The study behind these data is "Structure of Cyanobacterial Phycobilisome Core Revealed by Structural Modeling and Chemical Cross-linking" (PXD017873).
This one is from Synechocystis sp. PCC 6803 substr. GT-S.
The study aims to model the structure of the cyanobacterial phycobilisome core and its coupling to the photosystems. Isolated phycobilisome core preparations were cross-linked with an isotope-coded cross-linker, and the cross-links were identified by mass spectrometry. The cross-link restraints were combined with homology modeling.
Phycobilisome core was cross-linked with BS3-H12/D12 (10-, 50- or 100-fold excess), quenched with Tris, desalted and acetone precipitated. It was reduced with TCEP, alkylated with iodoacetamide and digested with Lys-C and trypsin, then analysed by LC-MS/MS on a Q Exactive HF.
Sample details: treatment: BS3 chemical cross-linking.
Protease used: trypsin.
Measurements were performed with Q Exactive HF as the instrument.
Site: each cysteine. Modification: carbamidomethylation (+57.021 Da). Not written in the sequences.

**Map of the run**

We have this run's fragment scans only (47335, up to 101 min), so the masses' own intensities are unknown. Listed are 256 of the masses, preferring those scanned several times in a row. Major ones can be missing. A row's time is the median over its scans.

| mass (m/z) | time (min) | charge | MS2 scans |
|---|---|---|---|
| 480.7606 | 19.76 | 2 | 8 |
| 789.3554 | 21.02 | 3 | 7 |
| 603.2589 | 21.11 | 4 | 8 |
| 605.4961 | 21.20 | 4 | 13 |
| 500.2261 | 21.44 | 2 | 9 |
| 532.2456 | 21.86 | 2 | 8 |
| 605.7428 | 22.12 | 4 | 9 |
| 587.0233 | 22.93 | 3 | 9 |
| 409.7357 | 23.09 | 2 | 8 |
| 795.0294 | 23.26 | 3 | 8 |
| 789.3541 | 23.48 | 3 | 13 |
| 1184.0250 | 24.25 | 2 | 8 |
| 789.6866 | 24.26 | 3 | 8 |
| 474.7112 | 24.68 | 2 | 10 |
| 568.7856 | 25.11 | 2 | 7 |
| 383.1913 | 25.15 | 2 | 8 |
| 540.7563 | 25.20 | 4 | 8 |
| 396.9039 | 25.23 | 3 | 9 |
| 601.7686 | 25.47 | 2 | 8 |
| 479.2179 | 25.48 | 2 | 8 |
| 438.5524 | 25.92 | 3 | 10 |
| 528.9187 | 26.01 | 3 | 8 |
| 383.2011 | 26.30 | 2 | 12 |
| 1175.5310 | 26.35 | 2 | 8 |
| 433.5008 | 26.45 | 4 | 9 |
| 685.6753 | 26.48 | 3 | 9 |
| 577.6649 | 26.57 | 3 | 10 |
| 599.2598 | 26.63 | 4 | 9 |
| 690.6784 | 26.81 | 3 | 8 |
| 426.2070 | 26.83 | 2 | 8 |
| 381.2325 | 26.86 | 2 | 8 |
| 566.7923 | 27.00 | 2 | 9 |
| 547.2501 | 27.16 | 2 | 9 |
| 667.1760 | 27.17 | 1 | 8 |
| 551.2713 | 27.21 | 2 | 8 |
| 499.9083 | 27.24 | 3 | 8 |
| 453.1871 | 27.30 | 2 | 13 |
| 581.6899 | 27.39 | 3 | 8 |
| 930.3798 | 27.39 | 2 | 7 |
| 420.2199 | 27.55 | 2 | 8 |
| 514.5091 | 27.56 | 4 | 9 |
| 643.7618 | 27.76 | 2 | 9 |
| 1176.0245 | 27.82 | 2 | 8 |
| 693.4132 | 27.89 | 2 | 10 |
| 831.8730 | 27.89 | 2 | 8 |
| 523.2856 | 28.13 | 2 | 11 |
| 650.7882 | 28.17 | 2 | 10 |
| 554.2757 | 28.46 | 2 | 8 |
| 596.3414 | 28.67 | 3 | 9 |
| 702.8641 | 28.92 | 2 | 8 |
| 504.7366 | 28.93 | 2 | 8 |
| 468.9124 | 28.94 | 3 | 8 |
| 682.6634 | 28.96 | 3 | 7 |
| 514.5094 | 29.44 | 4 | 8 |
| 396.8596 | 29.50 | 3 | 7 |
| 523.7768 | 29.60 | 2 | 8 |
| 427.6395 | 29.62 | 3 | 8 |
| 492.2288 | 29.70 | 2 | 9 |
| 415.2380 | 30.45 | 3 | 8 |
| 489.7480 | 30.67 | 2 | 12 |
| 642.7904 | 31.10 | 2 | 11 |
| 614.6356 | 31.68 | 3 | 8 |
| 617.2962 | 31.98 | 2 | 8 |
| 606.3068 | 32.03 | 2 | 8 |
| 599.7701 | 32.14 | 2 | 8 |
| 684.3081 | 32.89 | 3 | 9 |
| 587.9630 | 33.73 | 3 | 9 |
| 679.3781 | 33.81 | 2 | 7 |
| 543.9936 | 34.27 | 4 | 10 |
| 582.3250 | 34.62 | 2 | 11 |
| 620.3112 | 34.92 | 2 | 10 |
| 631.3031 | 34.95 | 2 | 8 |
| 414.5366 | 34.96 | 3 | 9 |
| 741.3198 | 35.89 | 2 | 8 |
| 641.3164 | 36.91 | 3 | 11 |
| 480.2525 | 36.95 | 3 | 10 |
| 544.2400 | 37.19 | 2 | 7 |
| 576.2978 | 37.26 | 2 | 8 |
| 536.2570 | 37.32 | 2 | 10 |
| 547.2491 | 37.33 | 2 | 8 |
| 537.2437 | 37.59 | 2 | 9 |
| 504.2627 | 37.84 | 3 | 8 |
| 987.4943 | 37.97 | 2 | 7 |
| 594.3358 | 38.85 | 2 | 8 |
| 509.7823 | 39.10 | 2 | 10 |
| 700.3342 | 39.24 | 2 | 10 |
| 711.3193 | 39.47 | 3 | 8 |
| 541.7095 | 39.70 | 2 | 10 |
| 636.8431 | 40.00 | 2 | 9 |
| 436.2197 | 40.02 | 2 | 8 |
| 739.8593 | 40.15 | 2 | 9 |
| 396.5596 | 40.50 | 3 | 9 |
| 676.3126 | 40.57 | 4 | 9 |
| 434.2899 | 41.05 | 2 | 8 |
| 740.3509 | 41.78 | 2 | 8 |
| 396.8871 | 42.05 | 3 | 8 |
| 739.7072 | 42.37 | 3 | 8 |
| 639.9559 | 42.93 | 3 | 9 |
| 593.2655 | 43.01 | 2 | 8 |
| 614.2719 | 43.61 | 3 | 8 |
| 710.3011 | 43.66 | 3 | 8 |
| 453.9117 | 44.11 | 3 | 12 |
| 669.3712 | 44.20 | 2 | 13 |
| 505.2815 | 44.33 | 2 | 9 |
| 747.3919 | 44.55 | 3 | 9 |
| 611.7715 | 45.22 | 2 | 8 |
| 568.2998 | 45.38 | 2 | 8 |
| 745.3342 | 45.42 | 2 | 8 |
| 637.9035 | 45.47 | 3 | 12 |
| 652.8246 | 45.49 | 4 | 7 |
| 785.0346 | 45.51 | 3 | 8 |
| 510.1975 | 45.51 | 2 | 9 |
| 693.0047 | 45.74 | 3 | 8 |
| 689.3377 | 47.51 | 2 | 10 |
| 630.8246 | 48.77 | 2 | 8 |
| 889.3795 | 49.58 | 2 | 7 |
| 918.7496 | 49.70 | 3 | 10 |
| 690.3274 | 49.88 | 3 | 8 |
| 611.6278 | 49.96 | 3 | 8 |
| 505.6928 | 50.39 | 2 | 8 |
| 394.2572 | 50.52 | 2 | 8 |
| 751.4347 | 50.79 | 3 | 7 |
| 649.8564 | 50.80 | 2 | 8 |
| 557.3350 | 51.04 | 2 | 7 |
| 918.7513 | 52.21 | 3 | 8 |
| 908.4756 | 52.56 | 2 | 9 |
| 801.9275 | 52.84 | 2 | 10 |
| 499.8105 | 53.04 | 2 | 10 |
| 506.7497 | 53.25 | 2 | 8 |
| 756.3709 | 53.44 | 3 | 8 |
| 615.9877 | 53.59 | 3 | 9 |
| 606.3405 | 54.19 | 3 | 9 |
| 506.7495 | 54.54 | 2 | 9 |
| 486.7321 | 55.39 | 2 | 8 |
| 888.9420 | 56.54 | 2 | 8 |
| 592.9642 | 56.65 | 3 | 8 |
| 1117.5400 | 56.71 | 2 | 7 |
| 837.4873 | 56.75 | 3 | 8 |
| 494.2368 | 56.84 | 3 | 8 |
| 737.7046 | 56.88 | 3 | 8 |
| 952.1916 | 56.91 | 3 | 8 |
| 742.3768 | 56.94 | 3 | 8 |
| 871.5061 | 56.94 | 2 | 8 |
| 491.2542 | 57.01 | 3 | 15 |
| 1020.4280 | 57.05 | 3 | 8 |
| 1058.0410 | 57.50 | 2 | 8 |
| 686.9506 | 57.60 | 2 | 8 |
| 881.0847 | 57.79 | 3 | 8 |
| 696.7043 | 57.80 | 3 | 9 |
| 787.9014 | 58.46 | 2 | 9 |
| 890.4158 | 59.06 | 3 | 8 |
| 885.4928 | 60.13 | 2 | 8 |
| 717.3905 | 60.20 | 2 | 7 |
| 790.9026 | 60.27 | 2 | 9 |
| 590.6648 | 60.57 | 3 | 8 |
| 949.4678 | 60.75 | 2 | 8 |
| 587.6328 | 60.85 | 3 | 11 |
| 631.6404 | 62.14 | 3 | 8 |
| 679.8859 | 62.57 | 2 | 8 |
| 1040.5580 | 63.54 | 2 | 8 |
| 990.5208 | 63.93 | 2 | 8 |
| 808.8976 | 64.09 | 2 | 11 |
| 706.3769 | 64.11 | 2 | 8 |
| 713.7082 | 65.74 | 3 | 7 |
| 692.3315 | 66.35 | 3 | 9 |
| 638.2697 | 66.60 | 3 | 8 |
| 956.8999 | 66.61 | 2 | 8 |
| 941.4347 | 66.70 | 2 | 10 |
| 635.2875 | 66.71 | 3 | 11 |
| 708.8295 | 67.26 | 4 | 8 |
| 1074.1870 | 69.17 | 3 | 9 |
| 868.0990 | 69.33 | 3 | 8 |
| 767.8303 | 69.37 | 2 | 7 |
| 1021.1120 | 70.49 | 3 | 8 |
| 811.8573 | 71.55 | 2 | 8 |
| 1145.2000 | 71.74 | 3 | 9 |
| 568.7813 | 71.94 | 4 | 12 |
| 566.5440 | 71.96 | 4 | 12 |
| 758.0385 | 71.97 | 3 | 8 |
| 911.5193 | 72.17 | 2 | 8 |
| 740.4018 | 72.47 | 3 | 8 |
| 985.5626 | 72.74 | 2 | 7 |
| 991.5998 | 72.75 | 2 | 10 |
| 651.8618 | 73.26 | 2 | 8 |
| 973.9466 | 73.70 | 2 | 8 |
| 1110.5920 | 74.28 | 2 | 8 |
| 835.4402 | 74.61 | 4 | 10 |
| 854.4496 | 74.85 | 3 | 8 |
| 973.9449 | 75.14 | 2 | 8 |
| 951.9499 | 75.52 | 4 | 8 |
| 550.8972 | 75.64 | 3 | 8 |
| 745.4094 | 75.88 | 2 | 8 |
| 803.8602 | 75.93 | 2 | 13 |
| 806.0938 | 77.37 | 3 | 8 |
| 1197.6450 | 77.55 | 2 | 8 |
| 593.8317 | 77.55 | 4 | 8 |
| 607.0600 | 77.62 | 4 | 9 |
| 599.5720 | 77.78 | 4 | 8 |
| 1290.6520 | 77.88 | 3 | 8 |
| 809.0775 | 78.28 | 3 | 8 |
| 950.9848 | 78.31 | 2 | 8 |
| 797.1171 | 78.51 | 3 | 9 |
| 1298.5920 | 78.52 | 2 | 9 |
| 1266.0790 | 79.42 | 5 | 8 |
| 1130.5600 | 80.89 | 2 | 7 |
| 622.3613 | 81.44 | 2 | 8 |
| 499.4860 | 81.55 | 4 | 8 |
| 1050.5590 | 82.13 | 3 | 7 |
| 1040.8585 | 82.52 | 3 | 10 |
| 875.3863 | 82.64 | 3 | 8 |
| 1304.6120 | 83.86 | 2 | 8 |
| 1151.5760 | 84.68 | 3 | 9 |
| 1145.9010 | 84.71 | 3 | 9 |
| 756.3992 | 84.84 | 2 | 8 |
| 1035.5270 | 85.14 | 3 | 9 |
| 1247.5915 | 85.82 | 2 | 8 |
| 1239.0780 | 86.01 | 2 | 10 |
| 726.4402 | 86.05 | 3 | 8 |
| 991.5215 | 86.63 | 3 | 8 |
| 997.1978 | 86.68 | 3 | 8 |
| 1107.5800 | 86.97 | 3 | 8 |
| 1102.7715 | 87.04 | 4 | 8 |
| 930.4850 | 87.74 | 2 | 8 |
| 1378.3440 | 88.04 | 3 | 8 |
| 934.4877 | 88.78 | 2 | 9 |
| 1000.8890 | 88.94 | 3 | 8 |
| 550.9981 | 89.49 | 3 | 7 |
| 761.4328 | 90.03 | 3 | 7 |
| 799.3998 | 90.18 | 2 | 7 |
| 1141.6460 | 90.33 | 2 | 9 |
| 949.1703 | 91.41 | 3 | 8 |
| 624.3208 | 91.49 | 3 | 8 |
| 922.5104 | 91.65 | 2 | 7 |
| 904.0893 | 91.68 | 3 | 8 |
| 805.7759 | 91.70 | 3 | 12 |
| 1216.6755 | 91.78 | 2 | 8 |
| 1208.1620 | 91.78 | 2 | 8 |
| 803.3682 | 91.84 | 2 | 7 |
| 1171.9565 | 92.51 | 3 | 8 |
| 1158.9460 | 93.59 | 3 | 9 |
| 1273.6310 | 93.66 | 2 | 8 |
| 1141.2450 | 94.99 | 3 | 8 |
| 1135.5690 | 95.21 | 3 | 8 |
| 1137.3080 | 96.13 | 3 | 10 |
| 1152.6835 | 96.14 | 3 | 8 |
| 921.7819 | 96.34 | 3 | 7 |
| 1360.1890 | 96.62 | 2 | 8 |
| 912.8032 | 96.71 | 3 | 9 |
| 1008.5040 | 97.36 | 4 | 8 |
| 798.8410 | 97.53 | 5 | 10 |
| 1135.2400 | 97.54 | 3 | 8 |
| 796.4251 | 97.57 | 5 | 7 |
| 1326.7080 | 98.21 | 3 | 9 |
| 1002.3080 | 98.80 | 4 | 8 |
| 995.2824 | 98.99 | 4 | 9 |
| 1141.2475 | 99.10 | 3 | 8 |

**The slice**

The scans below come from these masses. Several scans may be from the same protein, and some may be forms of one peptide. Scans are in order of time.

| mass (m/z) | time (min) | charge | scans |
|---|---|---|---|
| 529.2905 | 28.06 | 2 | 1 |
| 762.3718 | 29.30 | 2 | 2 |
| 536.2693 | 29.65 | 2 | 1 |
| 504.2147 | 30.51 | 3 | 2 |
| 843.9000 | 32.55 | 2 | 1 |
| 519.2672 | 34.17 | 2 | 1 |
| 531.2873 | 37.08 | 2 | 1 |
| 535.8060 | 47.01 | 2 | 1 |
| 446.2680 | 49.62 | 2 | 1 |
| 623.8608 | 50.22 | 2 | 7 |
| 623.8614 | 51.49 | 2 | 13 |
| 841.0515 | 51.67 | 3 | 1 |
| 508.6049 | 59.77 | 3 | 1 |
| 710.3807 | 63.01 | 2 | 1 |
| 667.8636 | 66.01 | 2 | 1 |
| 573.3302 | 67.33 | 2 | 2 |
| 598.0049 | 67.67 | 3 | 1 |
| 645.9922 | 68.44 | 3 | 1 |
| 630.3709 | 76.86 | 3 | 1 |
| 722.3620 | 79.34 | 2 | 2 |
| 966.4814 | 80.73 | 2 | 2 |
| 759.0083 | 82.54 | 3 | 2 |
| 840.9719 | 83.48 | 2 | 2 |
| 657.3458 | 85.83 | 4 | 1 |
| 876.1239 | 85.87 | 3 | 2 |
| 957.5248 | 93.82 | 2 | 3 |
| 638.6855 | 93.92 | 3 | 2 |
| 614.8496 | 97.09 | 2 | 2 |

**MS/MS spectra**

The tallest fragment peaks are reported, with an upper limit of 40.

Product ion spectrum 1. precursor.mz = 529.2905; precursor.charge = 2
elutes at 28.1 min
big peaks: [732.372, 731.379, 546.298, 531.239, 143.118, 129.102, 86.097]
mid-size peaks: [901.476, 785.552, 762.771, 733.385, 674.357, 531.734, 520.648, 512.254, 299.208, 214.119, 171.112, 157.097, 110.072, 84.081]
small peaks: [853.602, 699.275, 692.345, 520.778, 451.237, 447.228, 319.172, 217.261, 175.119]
Proposed peptides: {"GVGIGQGAVSGR": "99%"}
Protein: Pyruvate kinase 2 (pyk2, P73534)
Matched peaks:
175.119: y_1
319.172: y_3
546.298: y_6
674.357: y_7
731.379: y_8
901.476: y_10
157.097: b_2
214.119: b_3
129.102: a_2
520.778: precursor-NH3++
143.118: int(GI-CO)
171.112: int(GI)
86.097: Imm-L/I

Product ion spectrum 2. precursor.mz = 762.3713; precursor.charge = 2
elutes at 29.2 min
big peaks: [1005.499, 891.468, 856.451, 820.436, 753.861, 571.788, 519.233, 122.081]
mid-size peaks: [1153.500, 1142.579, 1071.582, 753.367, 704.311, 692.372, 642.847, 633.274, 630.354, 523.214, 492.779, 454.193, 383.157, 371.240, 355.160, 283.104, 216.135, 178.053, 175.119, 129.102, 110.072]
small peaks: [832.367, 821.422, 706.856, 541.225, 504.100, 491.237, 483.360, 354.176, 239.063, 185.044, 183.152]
Proposed peptides: {"[Gln->pyro-Glu]-QNGVHNAGATGYPVR": "99%"}
Protein: Probable cytosol aminopeptidase (pepA, P73971)
Matched peaks:
175.119: y_1
371.240: y_3
692.372: y_6
820.436: y_8
891.468: y_9
1142.579: y_11
571.788: y_11++
706.856: y_14++
283.104: b_3
519.233: b_5
633.274: b_6
704.311: b_7
832.367: b_9
1153.500: b_12
491.237: a_5
753.367: precursor-H2O++
753.861: precursor-NH3++
110.072: Imm-H

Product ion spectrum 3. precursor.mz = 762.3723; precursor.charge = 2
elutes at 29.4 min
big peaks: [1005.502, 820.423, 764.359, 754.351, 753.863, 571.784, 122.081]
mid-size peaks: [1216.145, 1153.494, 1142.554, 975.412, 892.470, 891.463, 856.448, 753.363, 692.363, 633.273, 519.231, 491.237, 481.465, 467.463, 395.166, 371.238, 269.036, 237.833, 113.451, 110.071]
The same precursor as scan 2 and at about the same time. Recurring here: that scan's b_6, b_12, y_3, y_6, y_8, y_9, y_11 and y_11++.
Proposed peptides: {"[Gln->pyro-Glu]-QNGVHNAGATGYPVR": "90%"}
Protein: Probable cytosol aminopeptidase (pepA, P73971)
Matched peaks:
371.238: y_3
692.363: y_6
820.423: y_8
891.463: y_9
1005.502: y_10
1142.554: y_11
571.784: y_11++
519.231: b_5
633.273: b_6
1153.494: b_12
753.363: precursor-H2O++
753.863: precursor-NH3++
110.071: Imm-H

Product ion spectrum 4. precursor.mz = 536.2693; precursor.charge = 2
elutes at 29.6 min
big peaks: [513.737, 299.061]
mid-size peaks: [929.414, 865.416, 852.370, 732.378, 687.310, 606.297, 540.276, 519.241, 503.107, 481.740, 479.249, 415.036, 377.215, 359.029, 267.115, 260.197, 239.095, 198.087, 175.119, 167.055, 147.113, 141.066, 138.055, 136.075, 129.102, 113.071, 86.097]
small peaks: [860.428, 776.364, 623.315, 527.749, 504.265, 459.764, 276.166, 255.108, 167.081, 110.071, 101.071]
Proposed peptides: {"NPQDIDEIK": "99%"}
Protein: Pyruvate kinase 2 (pyk2, P73534)
Matched peaks:
147.113: y_1
260.197: y_2
504.265: y_4
732.378: y_6
860.428: y_7
479.249: y_8++
129.102: y_1-H2O
86.097: Imm-L/I
101.071: Imm-Q

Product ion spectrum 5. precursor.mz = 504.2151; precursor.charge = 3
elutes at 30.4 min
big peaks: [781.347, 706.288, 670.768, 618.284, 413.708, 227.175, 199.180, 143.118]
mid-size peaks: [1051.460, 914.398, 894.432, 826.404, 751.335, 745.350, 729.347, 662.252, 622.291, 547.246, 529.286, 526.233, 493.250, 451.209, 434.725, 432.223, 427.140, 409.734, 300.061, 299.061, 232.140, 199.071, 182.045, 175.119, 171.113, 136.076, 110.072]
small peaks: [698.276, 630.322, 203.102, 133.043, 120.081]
Proposed peptides: {"VACEHYEENFGR": "99%"}
Protein: Sll0735 protein (sll0735, P74630)
Matched peaks:
175.119: y_1
232.140: y_2
493.250: y_4
622.291: y_5
751.335: y_6
914.398: y_7
1051.460: y_8
526.233: y_8++
670.768: y_10++
706.288: y_11++
171.113: b_2
662.252: y_10-NH3++
143.118: a_2
427.140: int(CEH)
110.072: Imm-H
120.081: Imm-F
133.043: Imm-C(cam)
136.076: Imm-Y

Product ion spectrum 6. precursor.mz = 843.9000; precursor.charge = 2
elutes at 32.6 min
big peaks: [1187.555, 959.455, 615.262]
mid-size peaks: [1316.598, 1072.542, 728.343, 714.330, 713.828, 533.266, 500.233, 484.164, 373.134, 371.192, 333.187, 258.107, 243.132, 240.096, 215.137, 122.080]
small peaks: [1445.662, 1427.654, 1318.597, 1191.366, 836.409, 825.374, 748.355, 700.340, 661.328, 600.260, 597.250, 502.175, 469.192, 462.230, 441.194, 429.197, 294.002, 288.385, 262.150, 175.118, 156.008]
Proposed peptides: {"IEQEDINPSQAEASR": "99%"}
Protein: Pyruvate kinase 2 (pyk2, P73534)
Matched peaks:
175.118: y_1
262.150: y_2
333.187: y_3
462.230: y_4
533.266: y_5
661.328: y_6
748.355: y_7
959.455: y_9
1072.542: y_10
1187.555: y_11
1316.598: y_12
243.132: b_2
371.192: b_3
500.233: b_4
615.262: b_5
728.343: b_6
713.828: y_13-H2O++
714.330: y_13-NH3++
597.250: b_5-H2O
215.137: a_2
240.096: int(EQ-H2O)
258.107: int(EQ)
373.134: int(QED)
502.175: int(EQED)

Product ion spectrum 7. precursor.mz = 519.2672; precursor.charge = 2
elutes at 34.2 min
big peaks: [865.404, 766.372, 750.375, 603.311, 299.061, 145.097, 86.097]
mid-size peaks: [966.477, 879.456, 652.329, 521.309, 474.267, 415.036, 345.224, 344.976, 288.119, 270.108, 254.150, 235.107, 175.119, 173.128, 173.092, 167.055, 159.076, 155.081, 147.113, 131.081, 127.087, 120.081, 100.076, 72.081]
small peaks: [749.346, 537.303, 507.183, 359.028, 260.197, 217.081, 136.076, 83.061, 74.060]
Proposed peptides: {"ASINDNYLK": "99%"}
Protein: LL-diaminopimelate aminotransferase (dapL, Q55828)
Matched peaks:
147.113: y_1
260.197: y_2
537.303: y_4
652.329: y_5
766.372: y_6
879.456: y_7
159.076: b_2
749.346: y_6-NH3
254.150: b_3-H2O
131.081: a_2
507.183: int(NDNY)
86.097: Imm-L/I
136.076: Imm-Y

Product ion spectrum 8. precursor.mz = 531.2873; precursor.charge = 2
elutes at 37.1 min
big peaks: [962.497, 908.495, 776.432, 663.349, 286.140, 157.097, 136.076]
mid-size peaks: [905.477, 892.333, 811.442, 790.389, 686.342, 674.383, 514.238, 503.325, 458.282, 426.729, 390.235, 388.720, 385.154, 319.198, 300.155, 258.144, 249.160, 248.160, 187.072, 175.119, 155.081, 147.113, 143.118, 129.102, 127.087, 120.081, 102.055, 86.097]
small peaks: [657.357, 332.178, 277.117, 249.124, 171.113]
Proposed peptides: no peptide assigned

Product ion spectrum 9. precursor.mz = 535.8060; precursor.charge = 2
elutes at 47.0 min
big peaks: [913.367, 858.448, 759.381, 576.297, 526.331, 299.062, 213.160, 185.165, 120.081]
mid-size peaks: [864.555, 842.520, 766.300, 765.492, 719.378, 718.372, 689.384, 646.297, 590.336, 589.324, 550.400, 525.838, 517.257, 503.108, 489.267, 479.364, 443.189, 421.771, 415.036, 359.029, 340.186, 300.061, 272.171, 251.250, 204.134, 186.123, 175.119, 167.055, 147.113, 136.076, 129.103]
Proposed peptides: {"VIVIEMNPR": "99%"}
Protein: Carbamoyl phosphate synthase large chain (carB, Q55756)
Matched peaks:
175.119: y_1
272.171: y_2
517.257: y_4
646.297: y_5
759.381: y_6
858.448: y_7
213.160: b_2
185.165: a_2

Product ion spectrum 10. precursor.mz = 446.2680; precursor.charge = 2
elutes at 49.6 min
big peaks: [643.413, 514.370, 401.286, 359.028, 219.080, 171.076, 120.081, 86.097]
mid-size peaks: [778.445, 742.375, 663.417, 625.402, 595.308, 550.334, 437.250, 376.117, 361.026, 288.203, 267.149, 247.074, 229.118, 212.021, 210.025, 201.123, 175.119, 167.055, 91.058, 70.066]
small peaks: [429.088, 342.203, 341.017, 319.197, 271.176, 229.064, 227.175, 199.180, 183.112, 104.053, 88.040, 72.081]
Proposed peptides: {"LDIIVYR": "99%"}
Protein: Isocitrate dehydrogenase [NADP] (icd, P80046)
Matched peaks:
175.119: y_1
437.250: y_3
550.334: y_4
663.417: y_5
778.445: y_6
229.118: b_2
342.203: b_3
201.123: a_2
72.081: Imm-V
86.097: Imm-L/I
88.040: Imm-D
Probable second peptide in the scan: DMEIILR [z=2] - b_2 247.074, y_2 288.203, b_3 376.117, y_3 401.286, y_4 514.370, y_5 643.413

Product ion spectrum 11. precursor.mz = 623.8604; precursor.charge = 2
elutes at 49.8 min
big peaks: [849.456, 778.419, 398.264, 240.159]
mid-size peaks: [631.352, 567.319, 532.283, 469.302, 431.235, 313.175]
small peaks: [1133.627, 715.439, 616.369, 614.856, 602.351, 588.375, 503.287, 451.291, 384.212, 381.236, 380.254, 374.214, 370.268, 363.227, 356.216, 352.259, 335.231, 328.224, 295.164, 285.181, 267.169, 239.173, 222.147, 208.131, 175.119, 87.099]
Proposed peptides: {"IIFELTQLNR": "40%"}
Protein: Anti-sigma factor antagonist (slr1912, P73108), if the peptide is right
Matched peaks:
175.119: y_1
631.352: y_5
1133.627: y_9
567.319: y_9++
503.287: b_4
616.369: b_5
588.375: a_5
614.856: precursor-H2O++

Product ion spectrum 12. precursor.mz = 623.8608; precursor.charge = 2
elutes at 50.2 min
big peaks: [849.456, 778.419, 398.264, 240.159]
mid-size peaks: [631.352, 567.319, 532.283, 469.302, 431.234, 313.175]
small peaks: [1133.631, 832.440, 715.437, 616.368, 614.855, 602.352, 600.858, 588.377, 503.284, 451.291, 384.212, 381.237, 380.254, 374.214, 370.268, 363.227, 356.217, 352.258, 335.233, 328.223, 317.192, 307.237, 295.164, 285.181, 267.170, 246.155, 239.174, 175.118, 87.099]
Proposed peptides: {"IIFELTQLNR": "40%"}
Protein: Anti-sigma factor antagonist (slr1912, P73108), if the peptide is right
Matched peaks:
175.118: y_1
631.352: y_5
1133.631: y_9
567.319: y_9++
503.284: b_4
616.368: b_5
588.377: a_5
614.855: precursor-H2O++

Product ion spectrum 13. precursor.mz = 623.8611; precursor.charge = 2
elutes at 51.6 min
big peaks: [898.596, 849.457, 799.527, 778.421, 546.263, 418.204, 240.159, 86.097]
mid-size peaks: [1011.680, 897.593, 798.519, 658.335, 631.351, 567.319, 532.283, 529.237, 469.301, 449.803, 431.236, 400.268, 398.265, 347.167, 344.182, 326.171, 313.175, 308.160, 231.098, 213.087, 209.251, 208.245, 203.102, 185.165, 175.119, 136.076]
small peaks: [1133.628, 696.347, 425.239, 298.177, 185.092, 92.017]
Proposed peptides: {"IIFELTQLNR": "35%"}
Protein: Anti-sigma factor antagonist (slr1912, P73108), if the peptide is right
Matched peaks:
175.119: y_1
631.351: y_5
1133.628: y_9
567.319: y_9++
86.097: Imm-L/I

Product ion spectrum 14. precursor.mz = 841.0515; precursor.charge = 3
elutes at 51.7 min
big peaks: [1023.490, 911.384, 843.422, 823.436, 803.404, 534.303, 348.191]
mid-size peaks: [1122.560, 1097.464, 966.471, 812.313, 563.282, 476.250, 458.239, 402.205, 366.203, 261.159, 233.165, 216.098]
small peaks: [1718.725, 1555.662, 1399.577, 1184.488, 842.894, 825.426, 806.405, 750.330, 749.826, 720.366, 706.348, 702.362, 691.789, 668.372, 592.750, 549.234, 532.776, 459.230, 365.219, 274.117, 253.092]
Proposed peptides: {"DHESSQQVWSSQVGYPGDPVYR": "99%"}
Protein: Sll0735 protein (sll0735, P74630)
Matched peaks:
534.303: y_4
706.348: y_6
803.404: y_7
402.205: y_7++
966.471: y_8
1023.490: y_9
1122.560: y_10
253.092: b_2
812.313: b_7
911.384: b_8
1097.464: b_9
549.234: b_9++
1184.488: b_10
592.750: b_10++
1399.577: b_12
749.826: b_13++
1555.662: b_14
1718.725: b_15
691.789: b_12-NH3++
216.098: int(SQ)
274.117: int(WS)
750.330: b_13++ 13C

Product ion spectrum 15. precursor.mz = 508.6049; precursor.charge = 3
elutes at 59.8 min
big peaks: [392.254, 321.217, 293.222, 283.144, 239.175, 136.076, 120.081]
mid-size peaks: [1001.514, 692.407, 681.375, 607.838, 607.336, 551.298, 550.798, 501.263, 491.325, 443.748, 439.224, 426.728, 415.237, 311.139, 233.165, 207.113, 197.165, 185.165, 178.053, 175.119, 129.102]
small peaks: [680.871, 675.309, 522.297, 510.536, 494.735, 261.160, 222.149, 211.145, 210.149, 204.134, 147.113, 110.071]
Proposed peptides: {"YFLVDGHGILYAR": "99%"}
Protein: Sll0735 protein (sll0735, P74630)
Matched peaks:
175.119: y_1
692.407: y_6
415.237: y_7++
443.748: y_8++
1001.514: y_9
501.263: y_9++
550.798: y_10++
607.336: y_11++
680.871: y_12++
311.139: b_2
283.144: a_2
233.165: int(FL-CO)
261.160: int(FL)
110.071: Imm-H
120.081: Imm-F
136.076: Imm-Y
551.298: y_10++ 13C
607.838: y_11++ 13C
681.375: y_12++ 13C

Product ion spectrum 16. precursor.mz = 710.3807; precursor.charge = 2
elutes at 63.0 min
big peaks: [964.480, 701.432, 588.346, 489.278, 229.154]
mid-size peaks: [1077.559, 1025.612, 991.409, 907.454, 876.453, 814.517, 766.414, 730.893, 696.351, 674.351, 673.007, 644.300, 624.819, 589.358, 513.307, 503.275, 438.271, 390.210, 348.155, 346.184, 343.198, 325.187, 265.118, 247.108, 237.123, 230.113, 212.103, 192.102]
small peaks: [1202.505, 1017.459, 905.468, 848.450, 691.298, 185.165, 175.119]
Proposed peptides: {"GATLIGTATEIMNK": "90%"}
Protein: Metalloprotease slr1322 (slr1322, P74002)
Matched peaks:
907.454: y_8
964.480: y_9
1077.559: y_10
230.113: b_3
343.198: b_4
513.307: b_6
212.103: b_3-H2O
325.187: b_4-H2O
438.271: b_5-H2O

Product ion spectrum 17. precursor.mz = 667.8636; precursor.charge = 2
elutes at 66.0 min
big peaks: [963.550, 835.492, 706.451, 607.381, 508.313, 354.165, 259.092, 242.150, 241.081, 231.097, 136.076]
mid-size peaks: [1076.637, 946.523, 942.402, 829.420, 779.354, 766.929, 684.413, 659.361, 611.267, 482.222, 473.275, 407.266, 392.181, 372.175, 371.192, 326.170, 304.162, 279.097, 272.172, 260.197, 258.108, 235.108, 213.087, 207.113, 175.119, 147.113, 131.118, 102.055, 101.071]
Proposed peptides: {"EELQEVVTFLK": "99%"}
Protein: ATP-dependent zinc metalloprotease FtsH 2 (ftsH2, Q55700) (or a close relative)
Matched peaks:
147.113: y_1
260.197: y_2
407.266: y_3
508.313: y_4
607.381: y_5
706.451: y_6
835.492: y_7
963.550: y_8
1076.637: y_9
259.092: b_2
372.175: b_3
946.523: y_8-NH3
473.275: y_8-H2O++
241.081: b_2-H2O
354.165: b_3-H2O
482.222: b_4-H2O
611.267: b_5-H2O
102.055: a_1
231.097: a_2
242.150: int(LQ)
258.108: int(QE)
371.192: int(ELQ)
101.071: Imm-Q

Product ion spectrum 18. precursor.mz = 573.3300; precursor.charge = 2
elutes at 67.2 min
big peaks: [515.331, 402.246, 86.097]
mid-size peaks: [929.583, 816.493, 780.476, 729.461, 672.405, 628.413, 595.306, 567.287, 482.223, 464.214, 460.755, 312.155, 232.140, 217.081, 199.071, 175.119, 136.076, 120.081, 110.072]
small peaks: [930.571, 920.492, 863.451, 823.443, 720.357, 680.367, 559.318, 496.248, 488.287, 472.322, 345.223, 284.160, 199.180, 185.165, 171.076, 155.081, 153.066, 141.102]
Proposed peptides: {"ESLSTLLGLGR": "99%"}
Protein: Metalloprotease slr1322 (slr1322, P74002)
Matched peaks:
175.119: y_1
232.140: y_2
345.223: y_3
402.246: y_4
515.331: y_5
628.413: y_6
729.461: y_7
816.493: y_8
929.583: y_9
217.081: b_2
199.071: b_2-H2O
312.155: b_3-H2O
86.097: Imm-L/I

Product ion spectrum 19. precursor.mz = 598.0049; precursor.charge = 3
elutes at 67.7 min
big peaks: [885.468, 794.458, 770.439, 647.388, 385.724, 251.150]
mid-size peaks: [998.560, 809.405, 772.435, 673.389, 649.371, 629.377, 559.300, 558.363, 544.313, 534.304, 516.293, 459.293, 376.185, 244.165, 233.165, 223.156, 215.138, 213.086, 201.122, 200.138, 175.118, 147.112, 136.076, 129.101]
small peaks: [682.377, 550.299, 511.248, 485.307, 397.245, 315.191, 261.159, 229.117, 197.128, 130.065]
Proposed peptides: {"HIPVSLFIDPDVAQLK": "99%"}
Protein: Pyridoxine 5'-phosphate synthase (pdxJ, P72776)
Matched peaks:
147.112: y_1
459.293: y_4
558.363: y_5
673.389: y_6
770.439: y_7
385.724: y_7++
885.468: y_8
998.560: y_9
251.150: b_2
534.304: b_5
647.388: b_6
794.458: b_7
129.101: y_1-H2O
516.293: b_5-H2O
629.377: b_6-H2O
315.191: b_6-H2O++
223.156: a_2
197.128: int(PV)
201.122: int(SL)
213.086: int(DP)
229.117: int(ID)
233.165: int(LF-CO)
261.159: int(LF)
376.185: int(FID)
397.245: int(IPVS)
511.248: int(PDVAQ)
544.313: int(PVSLF)

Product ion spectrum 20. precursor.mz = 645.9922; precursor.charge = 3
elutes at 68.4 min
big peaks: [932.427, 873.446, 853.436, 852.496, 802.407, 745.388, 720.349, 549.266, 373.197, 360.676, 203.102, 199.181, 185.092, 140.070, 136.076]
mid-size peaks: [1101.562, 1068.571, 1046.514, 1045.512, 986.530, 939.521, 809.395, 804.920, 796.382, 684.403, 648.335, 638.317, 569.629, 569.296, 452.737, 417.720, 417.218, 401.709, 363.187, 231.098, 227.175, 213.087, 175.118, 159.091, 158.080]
Proposed peptides: {"ETPWAHLDIAGPVWTDK": "99%"}
Protein: Probable cytosol aminopeptidase (pepA, P73971)
Matched peaks:
363.187: y_3
549.266: y_4
648.335: y_5
745.388: y_6
373.197: y_6++
802.407: y_7
401.709: y_7++
873.446: y_8
986.530: y_9
1101.562: y_10
804.920: y_14++
853.436: y_15++
569.296: y_15+++
231.098: b_2
213.087: b_2-H2O
932.427: b_8-H2O
1045.512: b_9-H2O
203.102: a_2
720.349: int(PWAHLD)
159.091: Imm-W
569.629: y_15+++ 13C
1046.514: b_9-H2O 13C

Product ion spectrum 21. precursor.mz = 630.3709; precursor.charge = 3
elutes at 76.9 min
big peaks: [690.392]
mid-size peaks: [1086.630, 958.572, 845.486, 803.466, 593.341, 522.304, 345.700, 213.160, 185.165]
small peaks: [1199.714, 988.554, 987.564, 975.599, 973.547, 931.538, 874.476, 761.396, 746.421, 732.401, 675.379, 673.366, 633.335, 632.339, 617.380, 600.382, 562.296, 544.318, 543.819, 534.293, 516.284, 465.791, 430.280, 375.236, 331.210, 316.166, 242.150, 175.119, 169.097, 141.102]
Proposed peptides: unassigned

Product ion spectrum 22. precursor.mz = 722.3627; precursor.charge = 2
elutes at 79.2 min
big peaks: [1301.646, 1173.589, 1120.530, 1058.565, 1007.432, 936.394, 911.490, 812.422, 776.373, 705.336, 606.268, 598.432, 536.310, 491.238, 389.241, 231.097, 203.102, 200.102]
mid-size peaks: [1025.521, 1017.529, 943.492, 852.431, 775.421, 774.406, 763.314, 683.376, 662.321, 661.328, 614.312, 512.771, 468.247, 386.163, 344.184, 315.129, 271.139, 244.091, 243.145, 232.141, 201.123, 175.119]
Proposed peptides: {"AAGADFVEFFLEK": "99%"}
Protein: Metalloprotease slr1322 (slr1322, P74002)
Matched peaks:
389.241: y_3
536.310: y_4
683.376: y_5
812.422: y_6
911.490: y_7
1058.565: y_8
1173.589: y_9
1301.646: y_11
200.102: b_3
271.139: b_4
386.163: b_5
614.312: y_10-NH3++
243.145: a_4
315.129: int(AGAD)

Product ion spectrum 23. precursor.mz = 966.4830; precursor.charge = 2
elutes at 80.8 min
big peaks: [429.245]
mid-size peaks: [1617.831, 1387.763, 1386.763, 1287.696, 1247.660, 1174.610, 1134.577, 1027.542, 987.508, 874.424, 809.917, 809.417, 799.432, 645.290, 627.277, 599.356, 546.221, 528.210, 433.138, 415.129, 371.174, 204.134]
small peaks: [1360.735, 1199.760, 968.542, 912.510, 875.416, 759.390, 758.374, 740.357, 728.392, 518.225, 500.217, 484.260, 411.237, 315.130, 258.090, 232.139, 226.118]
Proposed peptides: {"ENAPCLIFIDEIDAVGR": "99%"}
Protein: ATP-dependent zinc metalloprotease FtsH 2 (ftsH2, Q55700)
Matched peaks:
232.139: y_2
874.424: y_8
987.508: y_9
1134.577: y_10
1247.660: y_11
1360.735: y_12
1617.831: y_14
809.417: y_14++
315.130: b_3
371.174: int(PCL)
484.260: int(PCLI)
809.917: y_14++ 13C

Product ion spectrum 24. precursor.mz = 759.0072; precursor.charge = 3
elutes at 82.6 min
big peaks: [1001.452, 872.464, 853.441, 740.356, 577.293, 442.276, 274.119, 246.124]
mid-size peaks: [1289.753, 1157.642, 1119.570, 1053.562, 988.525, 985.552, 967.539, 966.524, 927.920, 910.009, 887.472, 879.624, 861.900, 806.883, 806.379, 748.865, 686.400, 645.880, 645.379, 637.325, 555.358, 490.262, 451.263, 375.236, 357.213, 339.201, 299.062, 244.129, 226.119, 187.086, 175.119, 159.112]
Proposed peptides: {"SWFDQDTFEMTHLADYLR": "99%"}
Protein: Sll0735 protein (sll0735, P74630)
Matched peaks:
175.119: y_1
451.263: y_3
637.325: y_5
887.472: y_7
988.525: y_8
1119.570: y_9
748.865: y_12++
806.379: y_13++
927.920: y_15++
1001.452: y_16++
274.119: b_2
740.356: y_12-NH3++
861.900: y_14-NH3++
246.124: a_2
806.883: y_13++ 13C

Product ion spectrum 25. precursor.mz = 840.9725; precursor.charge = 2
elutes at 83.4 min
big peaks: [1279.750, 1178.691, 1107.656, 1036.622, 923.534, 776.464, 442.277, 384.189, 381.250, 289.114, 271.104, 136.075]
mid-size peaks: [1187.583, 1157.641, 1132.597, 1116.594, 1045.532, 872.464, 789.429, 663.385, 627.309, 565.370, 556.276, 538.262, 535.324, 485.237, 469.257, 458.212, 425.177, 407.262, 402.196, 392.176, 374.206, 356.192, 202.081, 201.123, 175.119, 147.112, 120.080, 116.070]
Proposed peptides: {"SGGSITAALFLQQFIK": "99%"}
Protein: Probable cytosol aminopeptidase (pepA, P73971)
Matched peaks:
147.112: y_1
407.262: y_3
535.324: y_4
663.385: y_5
776.464: y_6
923.534: y_7
1036.622: y_8
1107.656: y_9
1178.691: y_10
1279.750: y_11
202.081: b_3
289.114: b_4
402.196: b_5
271.104: b_4-H2O
384.189: b_5-H2O
485.237: b_6-H2O
556.276: b_7-H2O
627.309: b_8-H2O
201.123: int(SI)
120.080: Imm-F

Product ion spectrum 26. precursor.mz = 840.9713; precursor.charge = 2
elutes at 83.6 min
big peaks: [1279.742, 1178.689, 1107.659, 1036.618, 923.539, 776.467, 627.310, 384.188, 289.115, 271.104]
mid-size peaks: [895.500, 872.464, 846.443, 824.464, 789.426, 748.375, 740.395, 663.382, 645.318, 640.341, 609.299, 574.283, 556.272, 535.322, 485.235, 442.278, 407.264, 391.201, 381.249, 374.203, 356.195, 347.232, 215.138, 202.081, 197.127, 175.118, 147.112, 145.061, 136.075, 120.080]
Same precursor as scan 25 and at about the same time. Recurring here: that scan's y_4, y_5, y_6, y_7, y_8, y_9, y_10 and y_11.
Proposed peptides: {"SGGSITAALFLQQFIK": "99%"}
Protein: Probable cytosol aminopeptidase (pepA, P73971)
Matched peaks:
147.112: y_1
407.264: y_3
535.322: y_4
663.382: y_5
776.467: y_6
923.539: y_7
1036.618: y_8
1107.659: y_9
1178.689: y_10
1279.742: y_11
145.061: b_2
202.081: b_3
289.115: b_4
574.283: b_7
645.318: b_8
271.104: b_4-H2O
384.188: b_5-H2O
485.235: b_6-H2O
556.272: b_7-H2O
627.310: b_8-H2O
740.395: b_9-H2O
197.127: int(IT-H2O)
215.138: int(IT)
120.080: Imm-F

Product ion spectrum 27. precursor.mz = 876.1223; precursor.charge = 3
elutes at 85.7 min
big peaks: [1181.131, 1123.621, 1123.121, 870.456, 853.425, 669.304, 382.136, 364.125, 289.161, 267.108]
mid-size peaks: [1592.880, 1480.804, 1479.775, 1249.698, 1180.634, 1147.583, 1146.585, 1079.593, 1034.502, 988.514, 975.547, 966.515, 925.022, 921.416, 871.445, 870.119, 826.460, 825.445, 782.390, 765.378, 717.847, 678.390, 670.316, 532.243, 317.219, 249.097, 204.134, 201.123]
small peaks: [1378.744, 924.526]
Proposed peptides: {"EHDPAQTAAILTEGILLALHQDNR": "99%"}
Protein: Probable cytosol aminopeptidase (pepA, P73971)
Matched peaks:
289.161: y_2
532.243: y_4
669.304: y_5
782.390: y_6
853.425: y_7
966.515: y_8
1079.593: y_9
1249.698: y_11
1378.744: y_12
1479.775: y_13
1592.880: y_14
924.526: y_17++
1123.121: y_21++
1180.634: y_22++
267.108: b_2
382.136: b_3
921.416: b_9
1034.502: b_10
1147.583: b_11
717.847: b_14++
249.097: b_2-H2O
364.125: b_3-H2O
870.119: precursor-H2O+++
870.456: precursor-NH3+++
1123.621: y_21++ 13C
1181.131: y_22++ 13C

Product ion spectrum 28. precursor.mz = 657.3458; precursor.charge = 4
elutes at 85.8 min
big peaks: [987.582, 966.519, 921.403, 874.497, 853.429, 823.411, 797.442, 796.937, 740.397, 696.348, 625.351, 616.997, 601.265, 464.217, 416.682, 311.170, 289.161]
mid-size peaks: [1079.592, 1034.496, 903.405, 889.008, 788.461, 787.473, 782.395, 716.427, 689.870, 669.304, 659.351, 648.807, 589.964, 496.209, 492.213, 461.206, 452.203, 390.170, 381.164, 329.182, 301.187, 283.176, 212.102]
Same neutral mass as scan 27, at another charge and at about the same time. Shared peaks include scan 27's b_9, b_10, y_2, y_5, y_6, y_7, y_8 and y_9.
Proposed peptides: {"EHDPAQTAAILTEGILLALHQDNR": "99%"}
Protein: Probable cytosol aminopeptidase (pepA, P73971)
Matched peaks:
289.161: y_2
669.304: y_5
782.395: y_6
853.429: y_7
966.519: y_8
1079.592: y_9
625.351: y_11++
689.870: y_12++
740.397: y_13++
796.937: y_14++
889.008: y_16++
390.170: b_7++
921.403: b_9
461.206: b_9++
1034.496: b_10
381.164: b_7-H2O++
416.682: b_8-H2O++
903.405: b_9-H2O
452.203: b_9-H2O++
797.442: y_14++ 13C

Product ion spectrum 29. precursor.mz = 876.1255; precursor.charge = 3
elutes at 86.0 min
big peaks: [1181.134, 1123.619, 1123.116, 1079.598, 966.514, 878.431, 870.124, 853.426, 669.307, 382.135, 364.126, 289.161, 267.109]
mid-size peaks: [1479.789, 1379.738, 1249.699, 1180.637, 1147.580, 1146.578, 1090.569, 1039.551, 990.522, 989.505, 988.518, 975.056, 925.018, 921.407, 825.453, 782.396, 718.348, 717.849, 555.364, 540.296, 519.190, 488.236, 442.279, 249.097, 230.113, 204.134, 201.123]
Same neutral mass as scan 28, at another charge and at about the same time. Shared peaks include scan 28's b_9, y_2, y_5, y_6, y_7, y_8 and y_9.
Proposed peptides: {"EHDPAQTAAILTEGILLALHQDNR": "99%"}
Protein: Probable cytosol aminopeptidase (pepA, P73971)
Matched peaks:
289.161: y_2
669.307: y_5
782.396: y_6
853.426: y_7
966.514: y_8
1079.598: y_9
540.296: y_9++
1249.699: y_11
1479.789: y_13
975.056: y_18++
1123.116: y_21++
1180.637: y_22++
267.109: b_2
382.135: b_3
921.407: b_9
1147.580: b_11
717.849: b_14++
249.097: b_2-H2O
364.126: b_3-H2O
1039.551: b_20-NH3++
870.124: precursor-H2O+++
230.113: int(QT)
718.348: b_14++ 13C
1123.619: y_21++ 13C
1181.134: y_22++ 13C

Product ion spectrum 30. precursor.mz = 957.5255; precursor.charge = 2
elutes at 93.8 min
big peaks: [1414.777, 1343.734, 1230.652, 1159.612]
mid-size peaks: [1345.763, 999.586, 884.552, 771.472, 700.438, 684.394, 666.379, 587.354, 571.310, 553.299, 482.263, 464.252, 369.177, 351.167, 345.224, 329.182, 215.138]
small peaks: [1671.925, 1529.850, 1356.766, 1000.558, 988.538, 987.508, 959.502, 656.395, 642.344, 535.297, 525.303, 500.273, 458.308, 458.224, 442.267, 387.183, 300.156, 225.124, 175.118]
Proposed peptides: {"ELGSLAIACDIALELGLR": "99%"}
Protein: Pyridoxine 5'-phosphate synthase (pdxJ, P72776)
Matched peaks:
175.118: y_1
345.224: y_3
458.308: y_4
587.354: y_5
700.438: y_6
771.472: y_7
884.552: y_8
999.586: y_9
1159.612: y_10
1230.652: y_11
1343.734: y_12
1414.777: y_13
1671.925: y_16
300.156: b_3
387.183: b_4
500.273: b_5
571.310: b_6
684.394: b_7
225.124: b_2-H2O
369.177: b_4-H2O
482.263: b_5-H2O
553.299: b_6-H2O
666.379: b_7-H2O
215.138: a_2
656.395: a_7
329.182: int(GSLA)

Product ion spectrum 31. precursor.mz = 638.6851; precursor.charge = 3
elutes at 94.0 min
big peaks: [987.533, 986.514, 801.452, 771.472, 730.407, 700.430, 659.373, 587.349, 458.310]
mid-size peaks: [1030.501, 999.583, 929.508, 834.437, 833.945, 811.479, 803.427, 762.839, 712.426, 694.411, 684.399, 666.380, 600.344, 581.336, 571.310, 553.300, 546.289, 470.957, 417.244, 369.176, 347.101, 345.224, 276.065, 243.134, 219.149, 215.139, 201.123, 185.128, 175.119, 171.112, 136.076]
Same neutral mass as scan 30, at another charge and at about the same time. The peaks in common include scan 30's b_7, y_1, y_3, y_4, y_5, y_6, y_7 and y_9.
Proposed peptides: {"ELGSLAIACDIALELGLR": "99%"}
Protein: Pyridoxine 5'-phosphate synthase (pdxJ, P72776)
Matched peaks:
175.119: y_1
345.224: y_3
458.310: y_4
587.349: y_5
700.430: y_6
771.472: y_7
999.583: y_9
243.134: b_2
571.310: b_6
684.399: b_7
1030.501: b_10
369.176: b_4-H2O
553.300: b_6-H2O
666.380: b_7-H2O
215.139: a_2
171.112: int(LG)
185.128: int(LA)
201.123: int(SL)
276.065: int(CD)
347.101: int(ACD)

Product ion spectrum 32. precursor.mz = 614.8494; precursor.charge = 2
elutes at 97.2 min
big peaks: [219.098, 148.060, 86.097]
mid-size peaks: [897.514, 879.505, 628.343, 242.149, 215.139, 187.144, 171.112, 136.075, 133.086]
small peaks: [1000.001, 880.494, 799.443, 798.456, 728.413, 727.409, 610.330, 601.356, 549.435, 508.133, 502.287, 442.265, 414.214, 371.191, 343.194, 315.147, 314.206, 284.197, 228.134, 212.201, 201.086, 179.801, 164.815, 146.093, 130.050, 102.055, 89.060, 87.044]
Proposed peptides: {"TLVQWVLGLAE": "99%"}
Protein: Probable cytosol aminopeptidase (pepA, P73971)
Matched peaks:
148.060: y_1
219.098: y_2
502.287: y_5
601.356: y_6
215.139: b_2
314.206: b_3
442.265: b_4
628.343: b_5
727.409: b_6
897.514: b_8
130.050: y_1-H2O
201.086: y_2-H2O
371.191: y_4-H2O
610.330: b_5-H2O
879.505: b_8-H2O
880.494: b_8-NH3
187.144: a_2
171.112: int(LG)
228.134: int(VQ)
242.149: int(GLA)
284.197: int(LGL)
315.147: int(QW)
414.214: int(VQW)
86.097: Imm-L/I
102.055: Imm-E

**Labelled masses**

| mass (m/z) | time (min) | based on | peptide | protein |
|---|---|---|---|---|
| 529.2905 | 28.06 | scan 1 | GVGIGQGAVSGR | pyk2 |
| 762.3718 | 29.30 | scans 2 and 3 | [Gln->pyro-Glu]-QNGVHNAGATGYPVR | pepA |
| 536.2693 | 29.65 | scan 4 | NPQDIDEIK | pyk2 |
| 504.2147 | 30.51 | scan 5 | VACEHYEENFGR | Sll0735 protein (P74630) |
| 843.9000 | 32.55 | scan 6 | IEQEDINPSQAEASR | pyk2 |
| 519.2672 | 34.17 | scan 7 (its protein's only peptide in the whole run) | ASINDNYLK | dapL (rests on one peptide) |
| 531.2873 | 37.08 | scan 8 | not assigned | - |
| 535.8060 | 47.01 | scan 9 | VIVIEMNPR | carB |
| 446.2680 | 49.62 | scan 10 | LDIIVYR | icd |
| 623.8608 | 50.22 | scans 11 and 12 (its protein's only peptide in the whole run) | IIFELTQLNR (only a guess) | Anti-sigma factor antagonist (P73108), if the peptide is right (rests on one peptide) |
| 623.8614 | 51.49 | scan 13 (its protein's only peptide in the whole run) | IIFELTQLNR (only a guess) | Anti-sigma factor antagonist (P73108), if the peptide is right (rests on one peptide) |
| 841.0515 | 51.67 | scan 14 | DHESSQQVWSSQVGYPGDPVYR | Sll0735 protein (P74630) |
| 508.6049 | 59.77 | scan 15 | YFLVDGHGILYAR | Sll0735 protein (P74630) |
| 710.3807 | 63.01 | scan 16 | GATLIGTATEIMNK | slr1322 |
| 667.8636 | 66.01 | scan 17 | EELQEVVTFLK | ftsH2 (or a close relative) |
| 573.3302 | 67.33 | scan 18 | ESLSTLLGLGR | slr1322 |
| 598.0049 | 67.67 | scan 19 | HIPVSLFIDPDVAQLK | pdxJ |
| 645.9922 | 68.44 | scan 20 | ETPWAHLDIAGPVWTDK | pepA |
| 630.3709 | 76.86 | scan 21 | not assigned | - |
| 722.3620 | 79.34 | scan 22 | AAGADFVEFFLEK | slr1322 |
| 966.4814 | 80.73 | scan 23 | ENAPCLIFIDEIDAVGR | ftsH2 |
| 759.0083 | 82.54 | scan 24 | SWFDQDTFEMTHLADYLR | Sll0735 protein (P74630) |
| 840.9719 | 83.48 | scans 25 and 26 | SGGSITAALFLQQFIK | pepA |
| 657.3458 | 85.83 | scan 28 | EHDPAQTAAILTEGILLALHQDNR | pepA |
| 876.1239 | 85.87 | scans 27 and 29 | EHDPAQTAAILTEGILLALHQDNR | pepA |
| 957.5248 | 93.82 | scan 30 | ELGSLAIACDIALELGLR | pdxJ |
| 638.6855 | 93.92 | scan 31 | ELGSLAIACDIALELGLR | pdxJ |
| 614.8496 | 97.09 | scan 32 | TLVQWVLGLAE | pepA |

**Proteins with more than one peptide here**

- Scans 1, 4 and 6: 3 peptides of Pyruvate kinase 2 (pyk2, P73534). These scans cover residues 204-212, 342-356 and 483-494 of its 591 residues.
- Scans 2, 3, 20, 25, 26, 27, 28, 29 and 32: 5 peptides of Probable cytosol aminopeptidase (pepA, P73971). These scans cover residues 117-140 and 434-492 of its 492 residues.
- Scans 5, 14, 15 and 24: 4 peptides of Sll0735 protein (sll0735, P74630). These scans cover residues 169-180, 207-219, 242-263 and 375-392 of its 529 residues.
- Scans 16, 18 and 22: 3 peptides of Metalloprotease slr1322 (slr1322, P74002). These scans cover residues 29-52 and 435-448 of its 489 residues.
- Scans 17 and 23: 2 peptides of ATP-dependent zinc metalloprotease FtsH 2 (ftsH2, Q55700). These scans cover residues 182-192 and 262-278 of its 627 residues. 1 of the peptides could also come from a close relative.
- Scans 19, 30 and 31: 2 peptides of Pyridoxine 5'-phosphate synthase (pdxJ, P72776). These scans cover residues 126-141 and 170-187 of its 242 residues.